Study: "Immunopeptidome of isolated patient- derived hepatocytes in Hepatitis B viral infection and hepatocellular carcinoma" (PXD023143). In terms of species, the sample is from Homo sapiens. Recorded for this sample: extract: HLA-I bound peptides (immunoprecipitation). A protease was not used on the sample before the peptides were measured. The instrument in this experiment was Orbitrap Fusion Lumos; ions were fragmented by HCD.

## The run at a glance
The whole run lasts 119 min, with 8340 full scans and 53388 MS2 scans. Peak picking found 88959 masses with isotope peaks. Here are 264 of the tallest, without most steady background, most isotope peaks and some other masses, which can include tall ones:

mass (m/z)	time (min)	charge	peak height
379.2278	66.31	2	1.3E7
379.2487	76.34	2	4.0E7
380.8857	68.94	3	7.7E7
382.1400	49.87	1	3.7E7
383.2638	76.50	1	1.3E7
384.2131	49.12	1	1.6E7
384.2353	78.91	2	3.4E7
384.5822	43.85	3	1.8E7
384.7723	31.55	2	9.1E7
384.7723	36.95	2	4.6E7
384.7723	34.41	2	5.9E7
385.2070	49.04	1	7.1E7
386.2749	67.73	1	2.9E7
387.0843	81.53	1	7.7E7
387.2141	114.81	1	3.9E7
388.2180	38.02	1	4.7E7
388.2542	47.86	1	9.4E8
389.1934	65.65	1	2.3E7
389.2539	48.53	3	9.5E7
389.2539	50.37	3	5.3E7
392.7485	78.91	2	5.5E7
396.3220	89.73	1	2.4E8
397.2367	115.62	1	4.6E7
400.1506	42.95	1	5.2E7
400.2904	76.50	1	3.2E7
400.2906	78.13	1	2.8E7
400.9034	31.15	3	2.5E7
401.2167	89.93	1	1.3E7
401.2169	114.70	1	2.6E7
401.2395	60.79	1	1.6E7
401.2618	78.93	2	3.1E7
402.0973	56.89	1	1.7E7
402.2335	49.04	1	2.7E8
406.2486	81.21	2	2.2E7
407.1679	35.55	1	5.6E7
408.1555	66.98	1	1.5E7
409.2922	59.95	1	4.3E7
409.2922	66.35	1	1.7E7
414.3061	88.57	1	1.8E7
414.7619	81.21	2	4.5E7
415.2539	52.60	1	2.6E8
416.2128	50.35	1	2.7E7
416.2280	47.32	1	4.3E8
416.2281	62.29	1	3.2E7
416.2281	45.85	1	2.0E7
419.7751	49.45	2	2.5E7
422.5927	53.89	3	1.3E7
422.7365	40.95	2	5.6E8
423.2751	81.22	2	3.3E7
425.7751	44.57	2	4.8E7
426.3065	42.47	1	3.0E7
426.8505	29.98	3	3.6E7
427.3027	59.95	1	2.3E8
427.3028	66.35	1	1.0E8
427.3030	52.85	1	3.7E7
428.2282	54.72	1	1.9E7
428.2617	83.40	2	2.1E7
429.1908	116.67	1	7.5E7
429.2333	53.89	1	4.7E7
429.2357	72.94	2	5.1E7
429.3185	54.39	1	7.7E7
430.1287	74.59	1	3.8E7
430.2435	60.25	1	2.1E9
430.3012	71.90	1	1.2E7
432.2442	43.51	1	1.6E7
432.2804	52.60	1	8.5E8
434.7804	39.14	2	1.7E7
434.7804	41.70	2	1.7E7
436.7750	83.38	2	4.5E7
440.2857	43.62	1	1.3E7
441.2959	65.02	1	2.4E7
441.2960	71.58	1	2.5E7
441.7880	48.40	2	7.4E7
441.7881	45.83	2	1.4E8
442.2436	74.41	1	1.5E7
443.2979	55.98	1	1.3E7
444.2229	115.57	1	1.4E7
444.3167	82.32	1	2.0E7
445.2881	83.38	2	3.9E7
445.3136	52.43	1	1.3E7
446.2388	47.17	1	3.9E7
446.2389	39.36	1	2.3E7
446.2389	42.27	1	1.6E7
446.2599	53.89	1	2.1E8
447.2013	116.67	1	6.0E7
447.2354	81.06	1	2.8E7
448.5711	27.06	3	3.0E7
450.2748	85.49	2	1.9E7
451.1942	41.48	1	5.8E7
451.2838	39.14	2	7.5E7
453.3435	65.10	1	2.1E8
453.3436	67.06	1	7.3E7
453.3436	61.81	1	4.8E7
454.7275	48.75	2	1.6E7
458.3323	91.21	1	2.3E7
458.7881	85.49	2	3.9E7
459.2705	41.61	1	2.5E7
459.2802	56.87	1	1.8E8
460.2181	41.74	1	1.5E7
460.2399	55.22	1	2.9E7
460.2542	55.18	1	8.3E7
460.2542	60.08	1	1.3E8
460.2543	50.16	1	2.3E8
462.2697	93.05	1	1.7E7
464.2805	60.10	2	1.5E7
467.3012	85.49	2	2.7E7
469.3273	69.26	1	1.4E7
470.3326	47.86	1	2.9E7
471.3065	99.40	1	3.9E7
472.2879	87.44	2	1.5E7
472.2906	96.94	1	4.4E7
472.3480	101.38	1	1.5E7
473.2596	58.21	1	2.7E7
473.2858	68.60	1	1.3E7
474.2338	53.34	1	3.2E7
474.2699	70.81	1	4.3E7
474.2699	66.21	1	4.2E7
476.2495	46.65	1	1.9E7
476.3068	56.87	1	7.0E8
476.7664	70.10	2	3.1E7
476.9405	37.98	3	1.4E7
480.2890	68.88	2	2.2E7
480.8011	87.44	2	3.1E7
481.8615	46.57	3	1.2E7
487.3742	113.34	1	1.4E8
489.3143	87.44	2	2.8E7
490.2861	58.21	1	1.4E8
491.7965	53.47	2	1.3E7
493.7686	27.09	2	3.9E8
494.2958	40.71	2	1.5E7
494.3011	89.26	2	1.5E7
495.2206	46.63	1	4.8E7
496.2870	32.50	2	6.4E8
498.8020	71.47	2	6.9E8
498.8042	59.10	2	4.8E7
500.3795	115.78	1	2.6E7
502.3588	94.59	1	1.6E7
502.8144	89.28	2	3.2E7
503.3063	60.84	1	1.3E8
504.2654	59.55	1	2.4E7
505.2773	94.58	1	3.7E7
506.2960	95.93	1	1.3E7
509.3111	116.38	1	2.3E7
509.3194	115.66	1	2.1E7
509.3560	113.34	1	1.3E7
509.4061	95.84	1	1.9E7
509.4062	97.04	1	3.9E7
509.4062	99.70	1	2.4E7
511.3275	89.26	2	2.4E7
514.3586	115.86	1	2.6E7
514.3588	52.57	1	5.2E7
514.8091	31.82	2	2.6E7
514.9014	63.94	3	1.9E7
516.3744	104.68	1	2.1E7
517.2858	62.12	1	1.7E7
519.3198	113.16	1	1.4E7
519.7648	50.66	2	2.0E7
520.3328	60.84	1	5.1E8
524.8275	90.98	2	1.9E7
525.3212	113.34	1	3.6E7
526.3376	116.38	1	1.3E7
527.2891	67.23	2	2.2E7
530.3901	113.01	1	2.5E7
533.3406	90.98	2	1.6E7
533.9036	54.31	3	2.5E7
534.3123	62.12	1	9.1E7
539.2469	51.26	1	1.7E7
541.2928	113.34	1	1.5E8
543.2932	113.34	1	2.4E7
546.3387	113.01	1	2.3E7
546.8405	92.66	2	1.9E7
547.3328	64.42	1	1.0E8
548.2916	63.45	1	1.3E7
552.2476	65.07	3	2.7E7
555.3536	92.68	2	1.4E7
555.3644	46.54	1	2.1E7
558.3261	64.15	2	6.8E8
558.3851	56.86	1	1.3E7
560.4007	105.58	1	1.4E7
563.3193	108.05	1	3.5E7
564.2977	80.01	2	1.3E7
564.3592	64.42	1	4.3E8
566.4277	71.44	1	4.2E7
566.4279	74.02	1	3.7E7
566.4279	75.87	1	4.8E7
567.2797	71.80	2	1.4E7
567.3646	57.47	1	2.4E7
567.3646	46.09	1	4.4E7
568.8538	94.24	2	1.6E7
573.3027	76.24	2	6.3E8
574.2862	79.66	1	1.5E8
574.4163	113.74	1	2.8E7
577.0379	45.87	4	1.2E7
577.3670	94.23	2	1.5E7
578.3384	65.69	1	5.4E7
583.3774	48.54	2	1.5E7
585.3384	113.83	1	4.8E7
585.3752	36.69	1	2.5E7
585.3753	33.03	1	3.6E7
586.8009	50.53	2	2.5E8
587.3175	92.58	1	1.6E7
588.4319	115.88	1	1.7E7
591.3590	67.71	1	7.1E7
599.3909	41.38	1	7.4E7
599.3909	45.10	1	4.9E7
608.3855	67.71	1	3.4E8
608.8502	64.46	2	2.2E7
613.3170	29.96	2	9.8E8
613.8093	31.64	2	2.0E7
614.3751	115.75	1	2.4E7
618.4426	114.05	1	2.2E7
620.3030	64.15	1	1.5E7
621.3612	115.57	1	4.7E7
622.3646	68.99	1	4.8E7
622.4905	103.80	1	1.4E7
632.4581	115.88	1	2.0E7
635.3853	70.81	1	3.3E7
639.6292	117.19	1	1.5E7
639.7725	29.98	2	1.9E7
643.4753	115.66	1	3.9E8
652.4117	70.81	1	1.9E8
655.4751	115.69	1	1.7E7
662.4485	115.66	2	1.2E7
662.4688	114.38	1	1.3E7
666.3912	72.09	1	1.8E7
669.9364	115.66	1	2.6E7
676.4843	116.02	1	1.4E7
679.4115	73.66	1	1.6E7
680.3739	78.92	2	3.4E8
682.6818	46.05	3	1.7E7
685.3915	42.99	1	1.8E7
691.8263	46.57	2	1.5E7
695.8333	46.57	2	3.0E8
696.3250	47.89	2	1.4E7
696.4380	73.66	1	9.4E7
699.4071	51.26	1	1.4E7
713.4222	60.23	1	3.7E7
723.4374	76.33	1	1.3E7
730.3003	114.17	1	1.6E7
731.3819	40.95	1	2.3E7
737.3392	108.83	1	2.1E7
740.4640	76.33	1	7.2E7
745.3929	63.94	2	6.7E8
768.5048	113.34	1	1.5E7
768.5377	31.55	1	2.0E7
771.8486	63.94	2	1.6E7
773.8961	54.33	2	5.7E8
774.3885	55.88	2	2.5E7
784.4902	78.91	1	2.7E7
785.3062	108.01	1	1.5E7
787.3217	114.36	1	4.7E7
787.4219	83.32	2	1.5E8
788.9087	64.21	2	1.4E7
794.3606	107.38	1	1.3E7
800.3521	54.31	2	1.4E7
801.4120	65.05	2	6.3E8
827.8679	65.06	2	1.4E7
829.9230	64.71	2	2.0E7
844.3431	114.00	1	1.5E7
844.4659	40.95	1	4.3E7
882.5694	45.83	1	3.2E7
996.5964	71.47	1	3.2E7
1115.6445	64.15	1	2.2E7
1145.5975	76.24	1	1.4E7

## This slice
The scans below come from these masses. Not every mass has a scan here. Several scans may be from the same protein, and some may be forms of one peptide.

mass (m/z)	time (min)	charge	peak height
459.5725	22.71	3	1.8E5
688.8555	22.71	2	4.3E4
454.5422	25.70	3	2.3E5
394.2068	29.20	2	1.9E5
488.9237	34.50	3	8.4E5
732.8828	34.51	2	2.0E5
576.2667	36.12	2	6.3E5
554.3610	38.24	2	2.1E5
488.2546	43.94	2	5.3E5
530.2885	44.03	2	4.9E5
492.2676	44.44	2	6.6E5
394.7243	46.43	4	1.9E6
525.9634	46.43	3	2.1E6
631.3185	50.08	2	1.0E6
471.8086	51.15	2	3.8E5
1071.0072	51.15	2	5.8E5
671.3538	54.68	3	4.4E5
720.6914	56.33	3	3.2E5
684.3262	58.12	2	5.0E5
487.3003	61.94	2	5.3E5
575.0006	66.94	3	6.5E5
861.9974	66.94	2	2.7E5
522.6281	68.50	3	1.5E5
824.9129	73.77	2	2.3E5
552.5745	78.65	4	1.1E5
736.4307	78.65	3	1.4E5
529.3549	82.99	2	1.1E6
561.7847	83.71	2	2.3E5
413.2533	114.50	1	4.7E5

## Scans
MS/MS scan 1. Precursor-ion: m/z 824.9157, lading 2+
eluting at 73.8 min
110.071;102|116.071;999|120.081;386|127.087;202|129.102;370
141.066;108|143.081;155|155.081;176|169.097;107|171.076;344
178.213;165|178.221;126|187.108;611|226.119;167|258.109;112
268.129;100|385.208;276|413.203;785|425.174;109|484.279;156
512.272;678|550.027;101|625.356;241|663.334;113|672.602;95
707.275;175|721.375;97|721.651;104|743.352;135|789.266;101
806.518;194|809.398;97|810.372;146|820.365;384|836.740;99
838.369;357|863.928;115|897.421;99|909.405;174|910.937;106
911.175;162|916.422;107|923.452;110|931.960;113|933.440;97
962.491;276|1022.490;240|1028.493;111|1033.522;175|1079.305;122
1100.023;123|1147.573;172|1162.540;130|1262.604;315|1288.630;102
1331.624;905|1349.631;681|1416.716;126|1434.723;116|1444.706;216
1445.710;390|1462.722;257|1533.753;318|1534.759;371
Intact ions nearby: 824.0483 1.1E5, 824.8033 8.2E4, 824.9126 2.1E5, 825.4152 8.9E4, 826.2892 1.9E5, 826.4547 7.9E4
Labelled peaks: imm. H (110.071) | y1 (116.071) | y2-H2O (169.097) | a2 (171.076) | y2 (187.108) | a4 (385.208) | b4 (413.203) | a5 (484.279) | b5 (512.272) | b6 (625.356) | b9 (962.491) | b10 (1033.522) | b11 (1147.573) | b12 (1262.604) | b13-H2O (1331.624) | b13 (1349.631) | a14 (1434.723) | b14-H2O (1444.706) | b14 (1462.722) | b15 (1533.753) | b15 isotope (1534.759)
Match: (pyro)-QSTLVIAEHANDSLAP
Reliability: 98%

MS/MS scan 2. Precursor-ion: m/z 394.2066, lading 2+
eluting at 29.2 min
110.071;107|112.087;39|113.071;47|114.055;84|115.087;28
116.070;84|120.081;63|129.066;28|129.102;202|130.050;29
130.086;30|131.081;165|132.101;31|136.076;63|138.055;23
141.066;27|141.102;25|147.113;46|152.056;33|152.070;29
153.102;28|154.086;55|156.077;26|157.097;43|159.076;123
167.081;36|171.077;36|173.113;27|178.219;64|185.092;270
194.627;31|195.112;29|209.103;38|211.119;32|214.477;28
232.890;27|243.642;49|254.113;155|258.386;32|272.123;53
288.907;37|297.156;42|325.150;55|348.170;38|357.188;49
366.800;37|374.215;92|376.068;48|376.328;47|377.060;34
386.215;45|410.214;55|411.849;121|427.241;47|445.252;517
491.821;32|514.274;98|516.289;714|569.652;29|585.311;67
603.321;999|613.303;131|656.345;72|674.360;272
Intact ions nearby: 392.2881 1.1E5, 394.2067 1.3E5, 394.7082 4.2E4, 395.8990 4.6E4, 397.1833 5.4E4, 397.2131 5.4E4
Labelled peaks: imm. R-NH3 (112.087) | b1 (114.055) | int. GA (129.066) | int. AS-CO (131.081) | int. AS-H2O (141.066) | a2 (157.097) | int. AS (159.076) | b2-H2O (167.081) | b2 (185.092) | b3-H2O (254.113) | b3 (272.123) | b4-H2O (325.150) | y4-NH3 (357.188) | y4 (374.215) | int. SAAR (386.215) | y5 (445.252) | y6 (516.289) | y7-H2O (585.311) | y7 (603.321) | y8-H2O (656.345) | y8 (674.360)
Match: (ac)-AASAARGAA
Reliability: 99%

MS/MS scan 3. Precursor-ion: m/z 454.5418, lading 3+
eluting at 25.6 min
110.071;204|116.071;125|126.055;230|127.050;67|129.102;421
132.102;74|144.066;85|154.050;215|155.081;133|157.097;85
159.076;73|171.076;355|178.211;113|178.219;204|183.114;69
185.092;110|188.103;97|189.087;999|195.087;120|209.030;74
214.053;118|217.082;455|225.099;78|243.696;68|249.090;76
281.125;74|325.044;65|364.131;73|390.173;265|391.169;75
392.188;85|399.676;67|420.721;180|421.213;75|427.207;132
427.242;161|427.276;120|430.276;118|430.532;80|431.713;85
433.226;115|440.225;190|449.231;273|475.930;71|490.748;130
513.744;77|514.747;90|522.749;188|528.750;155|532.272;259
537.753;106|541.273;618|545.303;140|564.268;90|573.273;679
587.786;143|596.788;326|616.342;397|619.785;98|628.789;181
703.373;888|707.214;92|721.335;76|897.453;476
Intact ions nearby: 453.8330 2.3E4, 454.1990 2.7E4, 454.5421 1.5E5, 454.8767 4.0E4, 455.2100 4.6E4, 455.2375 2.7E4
Labelled peaks: imm. H (110.071) | int. SA (159.076) | a2 (189.087) | int. GH (195.087) | b2 (217.082) | int. HS (225.099) | int. TM(ox) (249.090) | y8++ (420.721) | y4 (430.276) | y9-H2O++ (440.225) | y9++ (449.231) | y10-CH4SO++ (490.748) | y10-H2O++ (513.744) | y10++ (522.749) | y11-CH4SO++ (541.273) | y5 (545.303) | y11-H2O++ (564.268) | y11++ (573.273) | y6 (616.342) | y12-H2O++ (628.789) | y7 (703.373) | y9 (897.453)
Match: SETM(ox)GHSADRLAA
Reliability: 99%

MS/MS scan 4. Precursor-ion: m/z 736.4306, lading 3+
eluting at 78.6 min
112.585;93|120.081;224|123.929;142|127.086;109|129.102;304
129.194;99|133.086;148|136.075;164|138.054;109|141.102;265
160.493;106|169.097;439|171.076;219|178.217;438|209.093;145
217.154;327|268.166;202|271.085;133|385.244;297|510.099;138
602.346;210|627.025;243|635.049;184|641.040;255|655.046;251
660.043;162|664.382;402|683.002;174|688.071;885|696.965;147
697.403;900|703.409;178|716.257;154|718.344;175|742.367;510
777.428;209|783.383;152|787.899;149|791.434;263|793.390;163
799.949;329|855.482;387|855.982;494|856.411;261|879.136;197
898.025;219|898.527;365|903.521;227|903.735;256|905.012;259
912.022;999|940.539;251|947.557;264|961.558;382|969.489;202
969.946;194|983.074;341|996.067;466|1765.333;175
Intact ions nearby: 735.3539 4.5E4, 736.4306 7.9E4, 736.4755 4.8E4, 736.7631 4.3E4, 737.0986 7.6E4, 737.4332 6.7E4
Labelled peaks: y2 (217.154) | int. PAV (268.166) | y4 (385.244) | y19+++ (703.409) | b6 (742.367) | b14++ (791.434) | b15++ (855.482) | b15++ isotope (855.982) | b8 (856.411) | b16++ (912.022) | b9 (969.489) | b18++ (996.067)
Match: VEREIDGGLETLRLKLPAVV
Reliability: 90%

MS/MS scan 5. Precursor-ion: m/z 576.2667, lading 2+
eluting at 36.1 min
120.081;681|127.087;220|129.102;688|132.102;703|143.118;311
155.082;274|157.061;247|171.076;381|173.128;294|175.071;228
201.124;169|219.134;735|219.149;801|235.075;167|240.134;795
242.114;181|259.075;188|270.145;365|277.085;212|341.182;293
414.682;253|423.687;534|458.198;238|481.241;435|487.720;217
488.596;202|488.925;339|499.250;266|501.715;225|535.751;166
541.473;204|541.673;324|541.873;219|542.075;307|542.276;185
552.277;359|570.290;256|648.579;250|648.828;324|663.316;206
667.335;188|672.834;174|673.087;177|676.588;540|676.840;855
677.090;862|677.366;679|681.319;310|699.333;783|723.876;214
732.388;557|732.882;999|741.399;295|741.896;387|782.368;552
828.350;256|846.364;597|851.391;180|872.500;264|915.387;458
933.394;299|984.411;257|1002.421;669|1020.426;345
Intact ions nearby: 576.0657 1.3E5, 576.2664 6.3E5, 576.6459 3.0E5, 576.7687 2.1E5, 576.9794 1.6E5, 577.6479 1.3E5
Labelled peaks: y1 (132.102) | y2-H2O (201.124) | y2 (219.134) | b2 (240.134) | b3 (341.182) | b8-H2O++ (414.682) | b8++ (423.687) | b9-H2O++ (458.198) | b5-H2O (481.241) | b5 (499.250) | b10-H2O++ (501.715) | b6-H2O (552.277) | b6 (570.290) | b7-H2O (681.319) | b7 (699.333) | b8-CH4SO (782.368) | b8-H2O (828.350) | b8 (846.364) | b9-H2O (915.387) | b9 (933.394) | b10-H2O (1002.421) | b10 (1020.426)
Match: (pyro)-QKTGTAEM(ox)SSI
Reliability: 99%

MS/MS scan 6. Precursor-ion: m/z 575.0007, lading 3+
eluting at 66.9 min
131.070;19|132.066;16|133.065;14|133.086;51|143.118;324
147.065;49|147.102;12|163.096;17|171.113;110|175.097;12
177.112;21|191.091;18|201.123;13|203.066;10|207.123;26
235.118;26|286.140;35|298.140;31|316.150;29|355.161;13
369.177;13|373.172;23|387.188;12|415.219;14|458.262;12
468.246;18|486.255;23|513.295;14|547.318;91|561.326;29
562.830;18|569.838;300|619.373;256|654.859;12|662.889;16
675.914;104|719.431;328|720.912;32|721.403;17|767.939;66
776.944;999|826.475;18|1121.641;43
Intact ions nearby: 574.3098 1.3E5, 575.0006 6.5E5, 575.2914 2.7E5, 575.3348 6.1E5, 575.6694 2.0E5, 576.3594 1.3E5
Labelled peaks: a2 (143.118) | b2 (171.113) | int. SL (201.123) | int. DS (203.066) | b3 (286.140) | int. DSL-H2O (298.140) | int. DSL (316.150) | b4-H2O (355.161) | b4 (373.172) | int. VDSL (415.219) | a5 (458.262) | b5-H2O (468.246) | b5 (486.255) | y10-NH3++ (561.326) | y10++ (569.838) | y11++ (619.373) | y12++ (675.914) | y13++ (719.431) | y14-H2O++ (767.939) | y14++ (776.944) | y15++ (826.475) | y10-NH3 (1121.641)
Match: AVDSLVPIGRGQRELI
Reliability: 90%

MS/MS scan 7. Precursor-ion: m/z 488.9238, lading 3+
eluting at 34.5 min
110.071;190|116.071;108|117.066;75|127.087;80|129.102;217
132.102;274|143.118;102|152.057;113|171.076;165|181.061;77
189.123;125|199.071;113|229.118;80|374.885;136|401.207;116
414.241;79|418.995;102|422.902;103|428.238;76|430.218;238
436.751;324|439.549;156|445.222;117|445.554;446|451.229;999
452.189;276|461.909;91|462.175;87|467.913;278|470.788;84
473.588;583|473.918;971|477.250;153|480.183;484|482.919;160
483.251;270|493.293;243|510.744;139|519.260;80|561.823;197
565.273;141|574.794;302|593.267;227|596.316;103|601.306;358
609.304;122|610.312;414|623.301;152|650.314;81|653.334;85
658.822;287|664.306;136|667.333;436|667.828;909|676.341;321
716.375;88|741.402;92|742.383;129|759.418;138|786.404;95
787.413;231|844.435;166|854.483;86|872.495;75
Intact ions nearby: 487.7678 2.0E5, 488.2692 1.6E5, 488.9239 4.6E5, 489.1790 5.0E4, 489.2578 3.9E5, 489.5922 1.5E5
Labelled peaks: imm. H (110.071) | y1 (132.102) | a2 (171.076) | b2-H2O (181.061) | b2 (199.071) | y2-NH3 (229.118) | y12+++ (422.902) | y8-NH3++ (428.238) | y8++ (436.751) | a5 (452.189) | b5-H2O (462.175) | b5 (480.183) | parent-H2O+++ (482.919) | parent-NH3+++ (483.251) | y9++ (493.293) | b10++ (510.744) | y10++ (561.823) | a6 (565.273) | b11++ (574.794) | b6 (593.267) | b12-H2O++ (601.306) | b12++ (610.312) | b13-NH3++ (658.822) | b7 (664.306) | b13++ (667.333) | y8-H2O (854.483) | y8 (872.495)
Match: (pyro)-QSGSHLAAREKANL
Reliability: 99%

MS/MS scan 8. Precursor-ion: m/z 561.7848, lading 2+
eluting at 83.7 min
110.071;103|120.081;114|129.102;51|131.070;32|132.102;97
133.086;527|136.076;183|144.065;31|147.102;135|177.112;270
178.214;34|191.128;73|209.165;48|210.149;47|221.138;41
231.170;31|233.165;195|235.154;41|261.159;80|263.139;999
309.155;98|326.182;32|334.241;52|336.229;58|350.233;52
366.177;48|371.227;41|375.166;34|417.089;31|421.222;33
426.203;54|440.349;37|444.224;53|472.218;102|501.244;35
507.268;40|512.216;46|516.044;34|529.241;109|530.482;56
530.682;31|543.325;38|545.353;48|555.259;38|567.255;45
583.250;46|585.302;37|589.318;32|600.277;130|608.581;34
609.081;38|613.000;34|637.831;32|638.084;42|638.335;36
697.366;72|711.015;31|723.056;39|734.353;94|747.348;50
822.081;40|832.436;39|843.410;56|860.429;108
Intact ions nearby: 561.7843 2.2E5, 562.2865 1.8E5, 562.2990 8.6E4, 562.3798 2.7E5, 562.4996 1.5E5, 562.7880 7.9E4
Labelled peaks: imm. F (120.081) | imm. Y (136.076) | a2 (233.165) | b2 (261.159) | y2 (263.139) | int. PPN (309.155) | int. GPPN (366.177) | int. PNY (375.166) | y3 (426.203) | int. PPNY (472.218) | b7 (697.366) | y6 (734.353) | a8 (832.436) | b8-NH3 (843.410) | b8 (860.429)
Match: IFAGPPNYPF
Reliability: 90%

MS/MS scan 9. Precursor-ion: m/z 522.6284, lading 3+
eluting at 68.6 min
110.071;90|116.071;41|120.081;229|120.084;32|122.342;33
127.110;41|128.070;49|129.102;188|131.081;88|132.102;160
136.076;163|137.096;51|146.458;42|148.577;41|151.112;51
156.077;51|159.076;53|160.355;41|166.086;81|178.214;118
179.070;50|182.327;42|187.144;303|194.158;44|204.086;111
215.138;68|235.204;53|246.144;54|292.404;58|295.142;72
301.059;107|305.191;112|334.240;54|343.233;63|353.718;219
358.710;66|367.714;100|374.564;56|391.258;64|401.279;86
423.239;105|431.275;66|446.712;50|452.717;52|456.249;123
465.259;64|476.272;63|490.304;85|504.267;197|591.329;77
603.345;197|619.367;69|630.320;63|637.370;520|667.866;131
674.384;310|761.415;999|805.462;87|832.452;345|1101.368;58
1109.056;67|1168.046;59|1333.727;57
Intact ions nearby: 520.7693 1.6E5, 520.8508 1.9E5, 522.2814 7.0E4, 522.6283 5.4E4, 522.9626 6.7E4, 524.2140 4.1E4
Labelled peaks: imm. F (120.081) | int. AS-CO (131.081) | y1 (132.102) | int. AS (159.076) | a2 (187.144) | b2 (215.138) | int. FF (295.142) | b3 (343.233) | b6-H2O++ (358.710) | b6++ (367.714) | int. KFF (423.239) | y9-H2O++ (456.249) | y9++ (465.259) | b4 (490.304) | y5 (603.345) | b5-H2O (619.367) | b5 (637.370) | y12-NH3++ (667.866) | y6 (674.384) | y7 (761.415) | b7 (805.462) | y8 (832.452) | y12-H2O (1333.727)
Match: TLKFFPASADRTVI
Reliability: 99%

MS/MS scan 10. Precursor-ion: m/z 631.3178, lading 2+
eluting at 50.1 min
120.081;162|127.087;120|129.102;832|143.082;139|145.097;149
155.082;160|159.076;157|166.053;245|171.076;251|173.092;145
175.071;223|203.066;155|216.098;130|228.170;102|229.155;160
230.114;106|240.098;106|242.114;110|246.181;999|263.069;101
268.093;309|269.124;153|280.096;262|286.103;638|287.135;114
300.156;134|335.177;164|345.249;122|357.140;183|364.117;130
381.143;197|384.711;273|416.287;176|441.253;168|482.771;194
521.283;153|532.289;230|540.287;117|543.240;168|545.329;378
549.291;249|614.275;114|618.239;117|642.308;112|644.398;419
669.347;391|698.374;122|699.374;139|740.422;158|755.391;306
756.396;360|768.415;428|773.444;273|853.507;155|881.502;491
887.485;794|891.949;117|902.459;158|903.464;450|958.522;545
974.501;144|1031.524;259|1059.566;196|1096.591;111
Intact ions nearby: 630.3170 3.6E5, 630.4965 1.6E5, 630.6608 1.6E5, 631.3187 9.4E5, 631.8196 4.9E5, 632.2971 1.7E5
Labelled peaks: a2 (175.071) | b2 (203.066) | y2-H2O (228.170) | y2-NH3 (229.155) | y2 (246.181) | int. TAN-H2O (269.124) | b3-H2O (286.103) | int. TAN (287.135) | int. VEA (300.156) | y3 (345.249) | b4-H2O (357.140) | y4 (416.287) | y10-H2O++ (521.283) | y5 (545.329) | b6 (618.239) | y6 (644.398) | y7 (773.444) | y8 (887.485) | y9 (958.522) | y10 (1059.566)
Match: DSTANEVEAVKV
Reliability: 99%

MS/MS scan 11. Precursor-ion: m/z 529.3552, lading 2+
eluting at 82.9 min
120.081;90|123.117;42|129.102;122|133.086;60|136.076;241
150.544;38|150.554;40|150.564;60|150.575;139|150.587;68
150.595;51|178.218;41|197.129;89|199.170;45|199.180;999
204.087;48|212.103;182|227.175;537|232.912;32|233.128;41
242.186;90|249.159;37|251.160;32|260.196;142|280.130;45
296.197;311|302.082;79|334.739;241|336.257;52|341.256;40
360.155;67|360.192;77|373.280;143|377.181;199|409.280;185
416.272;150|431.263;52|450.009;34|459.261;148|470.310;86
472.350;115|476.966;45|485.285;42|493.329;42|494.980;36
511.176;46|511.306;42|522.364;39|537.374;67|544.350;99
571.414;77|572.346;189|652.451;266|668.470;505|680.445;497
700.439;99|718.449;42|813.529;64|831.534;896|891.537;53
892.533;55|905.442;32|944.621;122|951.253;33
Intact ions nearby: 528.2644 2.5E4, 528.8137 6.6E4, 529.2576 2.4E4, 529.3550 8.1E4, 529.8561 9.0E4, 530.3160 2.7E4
Labelled peaks: imm. Y (136.076) | int. PV (197.129) | a2 (199.180) | b2 (227.175) | y2-H2O (242.186) | y2 (260.196) | int. PVV (296.197) | y6++ (334.739) | int. VIK (341.256) | int. YPV (360.192) | y3 (373.280) | int. PVVI (409.280) | y7++ (416.272) | int. YPVV (459.261) | y4 (472.350) | int. PVVIK (537.374) | y5 (571.414) | y6 (668.470) | y7 (831.534) | y8 (944.621)
Match: IIYPVVIKI
Reliability: 99%

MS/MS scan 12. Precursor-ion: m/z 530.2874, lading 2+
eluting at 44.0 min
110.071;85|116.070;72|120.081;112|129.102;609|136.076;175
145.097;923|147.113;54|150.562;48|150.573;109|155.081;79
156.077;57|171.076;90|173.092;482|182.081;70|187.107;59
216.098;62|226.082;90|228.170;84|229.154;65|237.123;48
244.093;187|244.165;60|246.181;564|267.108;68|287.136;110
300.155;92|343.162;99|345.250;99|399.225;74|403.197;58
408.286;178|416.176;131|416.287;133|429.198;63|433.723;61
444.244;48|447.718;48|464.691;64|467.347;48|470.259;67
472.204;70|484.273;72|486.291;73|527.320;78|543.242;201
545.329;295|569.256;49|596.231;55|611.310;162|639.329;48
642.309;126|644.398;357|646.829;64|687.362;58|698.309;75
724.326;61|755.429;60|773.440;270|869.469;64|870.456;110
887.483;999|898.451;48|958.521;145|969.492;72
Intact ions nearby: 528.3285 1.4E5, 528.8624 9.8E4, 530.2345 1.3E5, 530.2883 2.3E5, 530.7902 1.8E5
Compared with scan 10, this peptide measures about 202.06 Da lighter. The peaks in common include that scan's y2, y3, y4, y5, y6, y7, y8 and y9. Shifted by that mass: that scan's b6 to 416.176 (b4 here).
Labelled peaks: a2 (145.097) | b2-H2O (155.081) | b2 (173.092) | int. NE-CO (216.098) | int. NE-H2O (226.082) | y2-H2O (228.170) | y2-NH3 (229.154) | int. NE (244.093) | y2 (246.181) | b3 (287.136) | int. VEA (300.155) | int. NEV (343.162) | y3 (345.250) | int. VEAV (399.225) | b4 (416.176) | y4 (416.287) | int. EVEA (429.198) | y8++ (444.244) | int. NEVE (472.204) | y5-H2O (527.320) | y5 (545.329) | y6 (644.398) | y7-H2O (755.429) | y7 (773.440) | y8-H2O (869.469) | y8-NH3 (870.456) | y8 (887.483) | y9 (958.521)
Match: TANEVEAVKV
Reliability: 99%

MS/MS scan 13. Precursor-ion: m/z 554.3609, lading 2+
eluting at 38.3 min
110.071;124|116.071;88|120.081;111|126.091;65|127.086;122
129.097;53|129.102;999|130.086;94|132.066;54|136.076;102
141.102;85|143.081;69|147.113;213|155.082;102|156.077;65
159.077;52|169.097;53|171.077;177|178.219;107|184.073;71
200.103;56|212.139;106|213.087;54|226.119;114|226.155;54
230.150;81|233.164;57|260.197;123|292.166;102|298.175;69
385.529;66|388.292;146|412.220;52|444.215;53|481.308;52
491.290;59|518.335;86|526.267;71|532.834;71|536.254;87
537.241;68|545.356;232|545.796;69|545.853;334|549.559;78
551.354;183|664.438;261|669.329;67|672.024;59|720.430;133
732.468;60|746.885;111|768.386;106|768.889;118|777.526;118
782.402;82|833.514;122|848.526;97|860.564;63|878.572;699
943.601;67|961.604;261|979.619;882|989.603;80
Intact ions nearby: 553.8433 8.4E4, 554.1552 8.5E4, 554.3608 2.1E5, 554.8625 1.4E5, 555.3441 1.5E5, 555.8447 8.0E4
Labelled peaks: y1-H2O (129.102) | y1-NH3 (130.086) | imm. Y (136.076) | y1 (147.113) | b2-H2O (212.139) | b2 (230.150) | y2 (260.197) | int. YK (292.166) | y3 (388.292) | b8++ (481.308) | int. ILYK (518.335) | parent-H2O++ (545.356) | parent-NH3++ (545.853) | y4 (551.354) | y5 (664.438) | b6 (720.430) | y6 (777.526) | b7 (848.526) | y7-H2O (860.564) | y7 (878.572) | b8-H2O (943.601) | b8 (961.604) | y8 (979.619)
Match: KTTILYKLK
Reliability: 85%
Alternatives: KTTLLYKLK [15%]

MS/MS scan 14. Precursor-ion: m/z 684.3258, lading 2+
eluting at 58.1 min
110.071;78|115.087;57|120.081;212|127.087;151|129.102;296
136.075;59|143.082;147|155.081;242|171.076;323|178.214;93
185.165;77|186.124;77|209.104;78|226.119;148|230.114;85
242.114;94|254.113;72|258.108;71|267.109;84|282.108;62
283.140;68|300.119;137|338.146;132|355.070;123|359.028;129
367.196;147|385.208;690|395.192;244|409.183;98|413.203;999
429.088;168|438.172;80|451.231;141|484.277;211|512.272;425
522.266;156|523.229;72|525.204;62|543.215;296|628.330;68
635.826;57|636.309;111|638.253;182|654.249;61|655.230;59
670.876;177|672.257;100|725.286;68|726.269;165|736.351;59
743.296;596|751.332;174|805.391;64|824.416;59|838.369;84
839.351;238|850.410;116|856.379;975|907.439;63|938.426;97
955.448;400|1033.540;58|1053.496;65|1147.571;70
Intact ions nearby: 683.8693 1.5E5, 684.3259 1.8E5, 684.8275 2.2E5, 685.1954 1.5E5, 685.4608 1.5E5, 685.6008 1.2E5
Against scan 1, this peptide measures about 281.18 Da lighter. Shared peaks include that scan's b4, b5, b10 and b11.
Labelled peaks: imm. H (110.071) | a2 (171.076) | int. HA (209.104) | int. EH (267.109) | b3-H2O (282.108) | b3 (300.119) | int. AEH (338.146) | a4 (385.208) | b4-H2O (395.192) | int. AEHA (409.183) | b4 (413.203) | int. HAND (438.172) | int. IAEH (451.231) | a5 (484.277) | b5 (512.272) | y5-H2O (525.204) | y5 (543.215) | y6-H2O (654.249) | y6-NH3 (655.230) | y6 (672.257) | y7-H2O (725.286) | y7-NH3 (726.269) | y7 (743.296) | y8-H2O (838.369) | y8-NH3 (839.351) | y8 (856.379) | y9-NH3 (938.426) | y9 (955.448) | b10 (1033.540) | b11 (1147.571)
Match: (pyro)-QSTLVIAEHANDS
Reliability: 99%

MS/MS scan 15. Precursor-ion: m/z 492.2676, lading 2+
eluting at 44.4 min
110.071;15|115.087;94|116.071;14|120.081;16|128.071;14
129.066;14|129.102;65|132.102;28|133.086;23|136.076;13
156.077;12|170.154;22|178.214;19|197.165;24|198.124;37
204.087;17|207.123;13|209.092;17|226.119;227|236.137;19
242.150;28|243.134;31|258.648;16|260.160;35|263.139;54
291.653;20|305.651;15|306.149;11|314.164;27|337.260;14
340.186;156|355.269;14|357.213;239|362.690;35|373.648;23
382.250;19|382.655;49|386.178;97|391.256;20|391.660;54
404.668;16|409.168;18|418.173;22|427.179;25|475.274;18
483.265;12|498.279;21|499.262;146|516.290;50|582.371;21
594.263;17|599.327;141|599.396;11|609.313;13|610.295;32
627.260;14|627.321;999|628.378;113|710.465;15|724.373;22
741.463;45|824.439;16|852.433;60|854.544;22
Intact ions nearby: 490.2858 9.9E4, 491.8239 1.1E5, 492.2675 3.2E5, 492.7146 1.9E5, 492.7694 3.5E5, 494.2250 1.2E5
Labelled peaks: y1 (132.102) | int. QP-CO (198.124) | int. QP (226.119) | y2-H2O (242.150) | y2-NH3 (243.134) | y2 (260.160) | b6-NH3++ (305.651) | b6++ (314.164) | y3-NH3 (340.186) | y3 (357.213) | b7++ (362.690) | b4 (386.178) | parent-H2O++ (483.265) | b5 (499.262) | a6 (599.327) | b6-H2O (609.313) | b6-NH3 (610.295) | b6 (627.321) | b7 (724.373) | a8 (824.439) | b8 (852.433)
Match: GRGDIQPQL
Reliability: 99%

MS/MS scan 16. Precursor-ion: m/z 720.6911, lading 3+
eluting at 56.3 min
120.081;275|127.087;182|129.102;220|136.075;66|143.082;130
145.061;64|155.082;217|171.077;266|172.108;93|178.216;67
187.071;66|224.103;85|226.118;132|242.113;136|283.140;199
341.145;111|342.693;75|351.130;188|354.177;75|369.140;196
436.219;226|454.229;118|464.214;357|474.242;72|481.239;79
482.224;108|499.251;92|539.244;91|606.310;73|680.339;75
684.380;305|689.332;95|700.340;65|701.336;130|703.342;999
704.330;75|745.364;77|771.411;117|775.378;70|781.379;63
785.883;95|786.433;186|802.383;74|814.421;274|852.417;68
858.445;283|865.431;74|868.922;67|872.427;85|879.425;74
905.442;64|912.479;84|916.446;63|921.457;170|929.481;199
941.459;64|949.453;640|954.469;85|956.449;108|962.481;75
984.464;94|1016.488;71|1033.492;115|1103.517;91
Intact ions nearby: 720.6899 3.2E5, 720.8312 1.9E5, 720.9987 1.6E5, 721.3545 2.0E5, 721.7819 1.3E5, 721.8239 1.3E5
Labelled peaks: imm. F (120.081) | b2 (145.061) | b3-H2O (224.103) | b3 (242.113) | int. PGQ (283.140) | y7++ (342.693) | int. PGQA (354.177) | y5 (474.242) | y13++ (606.310) | y7 (684.380) | b7 (745.364) | y8 (771.411) | b8 (802.383) | y9 (858.445) | b18++ (872.427) | a9 (921.457) | y10 (929.481) | b9 (949.453) | b11 (1103.517)
Match: SGPFREAGFPGQASSPLGRANG
Reliability: 99%

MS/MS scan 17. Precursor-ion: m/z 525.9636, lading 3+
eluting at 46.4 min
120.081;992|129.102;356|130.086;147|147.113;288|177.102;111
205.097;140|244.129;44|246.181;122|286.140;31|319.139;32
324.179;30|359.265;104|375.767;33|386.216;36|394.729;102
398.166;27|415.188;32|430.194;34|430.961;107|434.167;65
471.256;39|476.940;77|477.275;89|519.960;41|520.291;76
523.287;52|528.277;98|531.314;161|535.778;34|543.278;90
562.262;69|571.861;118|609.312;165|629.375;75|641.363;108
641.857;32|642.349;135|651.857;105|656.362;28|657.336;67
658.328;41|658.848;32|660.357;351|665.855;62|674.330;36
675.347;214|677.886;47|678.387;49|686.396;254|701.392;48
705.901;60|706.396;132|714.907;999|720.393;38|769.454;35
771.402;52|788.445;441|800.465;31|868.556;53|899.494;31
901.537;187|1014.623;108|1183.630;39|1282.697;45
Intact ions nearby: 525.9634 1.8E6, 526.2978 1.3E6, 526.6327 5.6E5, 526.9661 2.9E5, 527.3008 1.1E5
Labelled peaks: imm. F (120.081) | y1-H2O (129.102) | y1-NH3 (130.086) | y1 (147.113) | a2 (177.102) | b2 (205.097) | int. DK (244.129) | y2 (246.181) | int. GDI (286.140) | b3 (319.139) | y3 (359.265) | y7-NH3++ (386.216) | y7++ (394.729) | int. KEGD (430.194) | b4 (434.167) | int. NDKL (471.256) | y13+++ (476.940) | y13+++ isotope (477.275) | parent-H2O+++ (519.960) | parent-NH3+++ (520.291) | b9++ (523.287) | y5 (531.314) | b5 (562.262) | y10++ (571.861) | b11++ (609.312) | y11++ (629.375) | y6-H2O (642.349) | b6-H2O (657.336) | y6 (660.357) | b12++ (665.855) | b6 (675.347) | y12-NH3++ (677.886) | y12-NH3++ isotope (678.387) | y12++ (686.396) | y13-H2O++ (705.901) | y13++ (714.907) | b7-NH3 (771.402) | parent++ (788.445) | b8-NH3 (899.494) | y8 (901.537) | y9 (1014.623)
Match: FGNDKLIKEGDIVK
Reliability: 99%

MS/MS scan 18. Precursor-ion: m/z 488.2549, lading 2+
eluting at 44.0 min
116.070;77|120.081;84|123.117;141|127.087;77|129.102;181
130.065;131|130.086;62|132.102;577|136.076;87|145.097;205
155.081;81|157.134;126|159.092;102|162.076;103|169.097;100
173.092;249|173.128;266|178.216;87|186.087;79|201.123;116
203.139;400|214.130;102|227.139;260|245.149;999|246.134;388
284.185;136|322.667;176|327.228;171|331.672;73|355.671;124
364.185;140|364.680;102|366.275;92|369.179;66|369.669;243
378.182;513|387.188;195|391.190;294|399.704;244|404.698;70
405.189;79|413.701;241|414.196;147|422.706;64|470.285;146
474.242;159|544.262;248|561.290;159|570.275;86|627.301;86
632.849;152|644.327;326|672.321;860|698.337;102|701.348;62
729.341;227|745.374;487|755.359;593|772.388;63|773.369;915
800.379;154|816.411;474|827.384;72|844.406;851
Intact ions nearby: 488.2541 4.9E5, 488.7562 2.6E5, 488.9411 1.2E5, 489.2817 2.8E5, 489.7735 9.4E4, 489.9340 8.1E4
Labelled peaks: y1 (132.102) | int. TA-CO (145.097) | int. TA-H2O (155.081) | imm. W (159.092) | int. TA (173.092) | int. GQ (186.087) | y2 (203.139) | b2 (214.130) | b7-H2O++ (378.182) | b7++ (387.188) | b8-H2O++ (413.701) | b8-NH3++ (414.196) | b8++ (422.706) | b5 (544.262) | a6 (644.327) | b6 (672.321) | a7 (745.374) | b7-H2O (755.359) | b7 (773.369) | a8 (816.411) | b8-NH3 (827.384) | b8 (844.406)
Match: GRWSGQTAI
Reliability: 85%

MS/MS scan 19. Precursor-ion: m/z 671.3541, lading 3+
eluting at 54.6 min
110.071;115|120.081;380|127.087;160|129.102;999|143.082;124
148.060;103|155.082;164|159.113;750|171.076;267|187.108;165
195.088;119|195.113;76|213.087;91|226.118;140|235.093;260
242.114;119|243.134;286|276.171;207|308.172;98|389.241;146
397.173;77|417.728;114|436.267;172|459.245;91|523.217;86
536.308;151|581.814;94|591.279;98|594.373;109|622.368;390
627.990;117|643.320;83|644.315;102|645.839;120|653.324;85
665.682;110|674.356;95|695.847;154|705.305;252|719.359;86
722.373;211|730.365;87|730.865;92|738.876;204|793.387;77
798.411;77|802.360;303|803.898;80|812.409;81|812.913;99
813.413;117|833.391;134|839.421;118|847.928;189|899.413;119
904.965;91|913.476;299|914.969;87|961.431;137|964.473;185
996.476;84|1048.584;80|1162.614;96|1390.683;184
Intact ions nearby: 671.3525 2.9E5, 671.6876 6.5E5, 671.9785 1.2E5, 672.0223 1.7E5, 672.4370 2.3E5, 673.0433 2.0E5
Labelled peaks: imm. H (110.071) | imm. F (120.081) | a2 (159.113) | b2 (187.108) | int. GH (195.088) | int. PD (213.087) | y2-H2O (243.134) | int. FK (276.171) | int. LGH (308.172) | y3 (389.241) | b8++ (417.728) | int. KLGH (436.267) | b9-H2O++ (459.245) | y4 (536.308) | b11++ (581.814) | a6 (594.373) | b6 (622.368) | b12++ (645.839) | parent-NH3+++ (665.682) | b13++ (674.356) | y12++ (695.847) | y6 (722.373) | b14-NH3++ (730.365) | b14-NH3++ isotope (730.865) | b14++ (738.876) | b15-NH3++ (803.898) | b15++ (812.409) | b15++ isotope (812.913) | b15++ 2nd isotope (813.413) | y16-NH3++ (904.965) | y16++ (913.476) | y8 (964.473) | b10 (1048.584) | b11 (1162.614) | y12 (1390.683)
Match: SVKLGHPDTLNQGEFKEL
Reliability: 99%

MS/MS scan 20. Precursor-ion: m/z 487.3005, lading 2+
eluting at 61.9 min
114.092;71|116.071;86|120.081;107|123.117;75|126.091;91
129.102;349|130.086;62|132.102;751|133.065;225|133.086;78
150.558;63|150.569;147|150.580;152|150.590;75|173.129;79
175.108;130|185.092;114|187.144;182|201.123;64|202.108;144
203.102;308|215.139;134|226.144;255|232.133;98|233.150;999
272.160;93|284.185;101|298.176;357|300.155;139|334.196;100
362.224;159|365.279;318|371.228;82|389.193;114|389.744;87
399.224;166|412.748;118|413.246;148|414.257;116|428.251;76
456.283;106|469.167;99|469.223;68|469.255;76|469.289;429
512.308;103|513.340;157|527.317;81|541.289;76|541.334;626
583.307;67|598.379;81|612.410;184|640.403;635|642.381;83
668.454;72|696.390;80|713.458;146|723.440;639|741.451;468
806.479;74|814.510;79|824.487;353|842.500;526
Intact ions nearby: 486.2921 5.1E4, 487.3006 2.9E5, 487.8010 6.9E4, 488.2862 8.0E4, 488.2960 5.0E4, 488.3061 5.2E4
Labelled peaks: y1-H2O (114.092) | y1 (132.102) | int. VT-CO (173.129) | int. TT-CO (175.108) | int. TT-H2O (185.092) | int. VT (201.123) | int. TT (203.102) | y2-H2O (215.139) | y2 (233.150) | int. LGE (300.155) | y3 (334.196) | b7-H2O++ (362.224) | b7++ (371.228) | int. GEIV (399.224) | b8-H2O++ (412.748) | b4 (428.251) | a5 (513.340) | b5 (541.334) | a6 (612.410) | b6 (640.403) | a7 (713.458) | b7-H2O (723.440) | b7 (741.451) | b8-H2O (824.487) | b8 (842.500)
Match: KLGEIVTTI
Reliability: 98%

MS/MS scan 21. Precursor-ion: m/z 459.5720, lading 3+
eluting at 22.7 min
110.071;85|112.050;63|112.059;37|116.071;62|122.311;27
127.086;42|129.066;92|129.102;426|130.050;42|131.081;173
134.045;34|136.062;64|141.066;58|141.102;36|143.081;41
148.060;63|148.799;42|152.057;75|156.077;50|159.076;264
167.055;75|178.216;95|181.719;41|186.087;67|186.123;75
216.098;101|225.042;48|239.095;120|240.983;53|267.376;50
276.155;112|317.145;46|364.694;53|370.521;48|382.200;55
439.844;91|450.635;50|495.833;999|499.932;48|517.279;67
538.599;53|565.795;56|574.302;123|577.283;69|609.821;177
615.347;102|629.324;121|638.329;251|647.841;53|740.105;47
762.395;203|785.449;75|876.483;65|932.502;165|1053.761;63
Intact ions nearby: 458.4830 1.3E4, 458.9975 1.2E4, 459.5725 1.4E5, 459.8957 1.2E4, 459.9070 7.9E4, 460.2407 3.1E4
Labelled peaks: y1-H2O (130.050) | a2 (131.081) | b2-H2O (141.066) | y1 (148.060) | b2 (159.076) | y2 (276.155) | y10++ (517.279) | y11-NH3++ (565.795) | y11++ (574.302) | y5 (577.283) | y12++ (609.821) | y13-H2O++ (629.324) | y13++ (638.329) | y7 (762.395) | y9 (932.502)
Match: TGANTGIGKETAKE
Reliability: 99%

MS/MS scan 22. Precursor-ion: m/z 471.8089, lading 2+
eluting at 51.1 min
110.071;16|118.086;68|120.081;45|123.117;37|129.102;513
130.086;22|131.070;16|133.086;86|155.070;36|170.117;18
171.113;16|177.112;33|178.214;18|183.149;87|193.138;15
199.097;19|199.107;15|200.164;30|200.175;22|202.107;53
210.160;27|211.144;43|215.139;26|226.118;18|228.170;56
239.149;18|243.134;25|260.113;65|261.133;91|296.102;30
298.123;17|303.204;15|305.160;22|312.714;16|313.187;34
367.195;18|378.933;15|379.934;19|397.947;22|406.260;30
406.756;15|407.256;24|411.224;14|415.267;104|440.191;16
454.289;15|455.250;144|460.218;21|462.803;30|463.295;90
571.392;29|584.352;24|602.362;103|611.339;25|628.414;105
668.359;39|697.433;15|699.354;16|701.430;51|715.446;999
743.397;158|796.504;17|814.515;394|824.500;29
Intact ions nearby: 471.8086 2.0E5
Labelled peaks: y1 (118.086) | int. IG (171.113) | a2 (200.175) | b2-H2O (210.160) | b2-NH3 (211.144) | b2 (228.170) | y3 (303.204) | parent-H2O++ (462.803) | parent-NH3++ (463.295) | y6 (602.362) | b7 (697.433) | y7 (715.446) | y8 (814.515)
Match: KVIGKNGKV
Reliability: 50%
Alternatives: KVIKRAEV [50%]

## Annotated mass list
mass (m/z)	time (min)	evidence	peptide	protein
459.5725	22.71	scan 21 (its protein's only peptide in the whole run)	TGANTGIGKETAKE	RDH11 (rests on one peptide)
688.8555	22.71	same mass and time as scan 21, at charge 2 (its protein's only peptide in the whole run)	TGANTGIGKETAKE	RDH11 (rests on one peptide)
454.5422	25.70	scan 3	SETM(ox)GHSADRLAA	HADHB
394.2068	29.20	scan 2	(ac)-AASAARGAA	SLIRP
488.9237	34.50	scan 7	(pyro)-QSGSHLAAREKANL	CAT
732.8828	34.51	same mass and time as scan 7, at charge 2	(pyro)-QSGSHLAAREKANL	CAT
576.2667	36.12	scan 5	(pyro)-QKTGTAEM(ox)SSI	ATP5F1A
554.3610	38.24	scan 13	KTTILYKLK	ARF1 (or a close relative)
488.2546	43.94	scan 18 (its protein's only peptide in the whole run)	GRWSGQTAI	CFB (rests on one peptide)
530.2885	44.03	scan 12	TANEVEAVKV	P4HB
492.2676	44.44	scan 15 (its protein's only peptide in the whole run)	GRGDIQPQL	MTSS1 (rests on one peptide)
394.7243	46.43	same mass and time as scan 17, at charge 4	FGNDKLIKEGDIVK	ATP5F1A
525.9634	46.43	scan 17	FGNDKLIKEGDIVK	ATP5F1A
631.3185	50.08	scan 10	DSTANEVEAVKV	P4HB
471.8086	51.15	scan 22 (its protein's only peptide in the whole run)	KVIGKNGKV (only a guess)	FXR1 (or a close relative), if the peptide is right (rests on one peptide)
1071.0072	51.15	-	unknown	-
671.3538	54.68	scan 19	SVKLGHPDTLNQGEFKEL	S100A9
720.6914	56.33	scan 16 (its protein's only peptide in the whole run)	SGPFREAGFPGQASSPLGRANG	COQ8A (rests on one peptide)
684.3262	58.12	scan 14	(pyro)-QSTLVIAEHANDS	ETFA
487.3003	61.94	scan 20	KLGEIVTTI	ARF1 (or a close relative)
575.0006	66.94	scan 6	AVDSLVPIGRGQRELI	ATP5F1A
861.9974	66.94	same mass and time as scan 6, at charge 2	AVDSLVPIGRGQRELI	ATP5F1A
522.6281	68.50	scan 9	TLKFFPASADRTVI	P4HB
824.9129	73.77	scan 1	(pyro)-QSTLVIAEHANDSLAP	ETFA
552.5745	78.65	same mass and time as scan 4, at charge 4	VEREIDGGLETLRLKLPAVV	ETFB
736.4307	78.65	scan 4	VEREIDGGLETLRLKLPAVV	ETFB
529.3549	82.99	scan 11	IIYPVVIKI	CRHBP
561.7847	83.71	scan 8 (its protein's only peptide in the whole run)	IFAGPPNYPF	AKR1C1 (or a close relative) (rests on one peptide)
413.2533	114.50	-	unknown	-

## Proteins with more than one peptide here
- Scans 1 and 14: 2 peptides of Electron transfer flavoprotein subunit alpha, mitochondrial (ETFA, P13804). These scans cover residues 20-35 of its 333 residues.
- Scans 5, 6 and 17: 3 peptides of ATP synthase F(1) complex subunit alpha, mitochondrial (ATP5F1A, P25705). These scans cover residues 44-54, 119-132 and 195-210 of its 553 residues.
- Scans 9, 10 and 12: 3 peptides of Protein disulfide-isomerase (P4HB, P07237). These scans cover residues 426-437 and 442-455 of its 508 residues.
- Scans 13 and 20: 2 peptides of ADP-ribosylation factor 1 (ARF1, P84077). These scans cover residues 30-46 of its 181 residues. Each could also come from a close relative.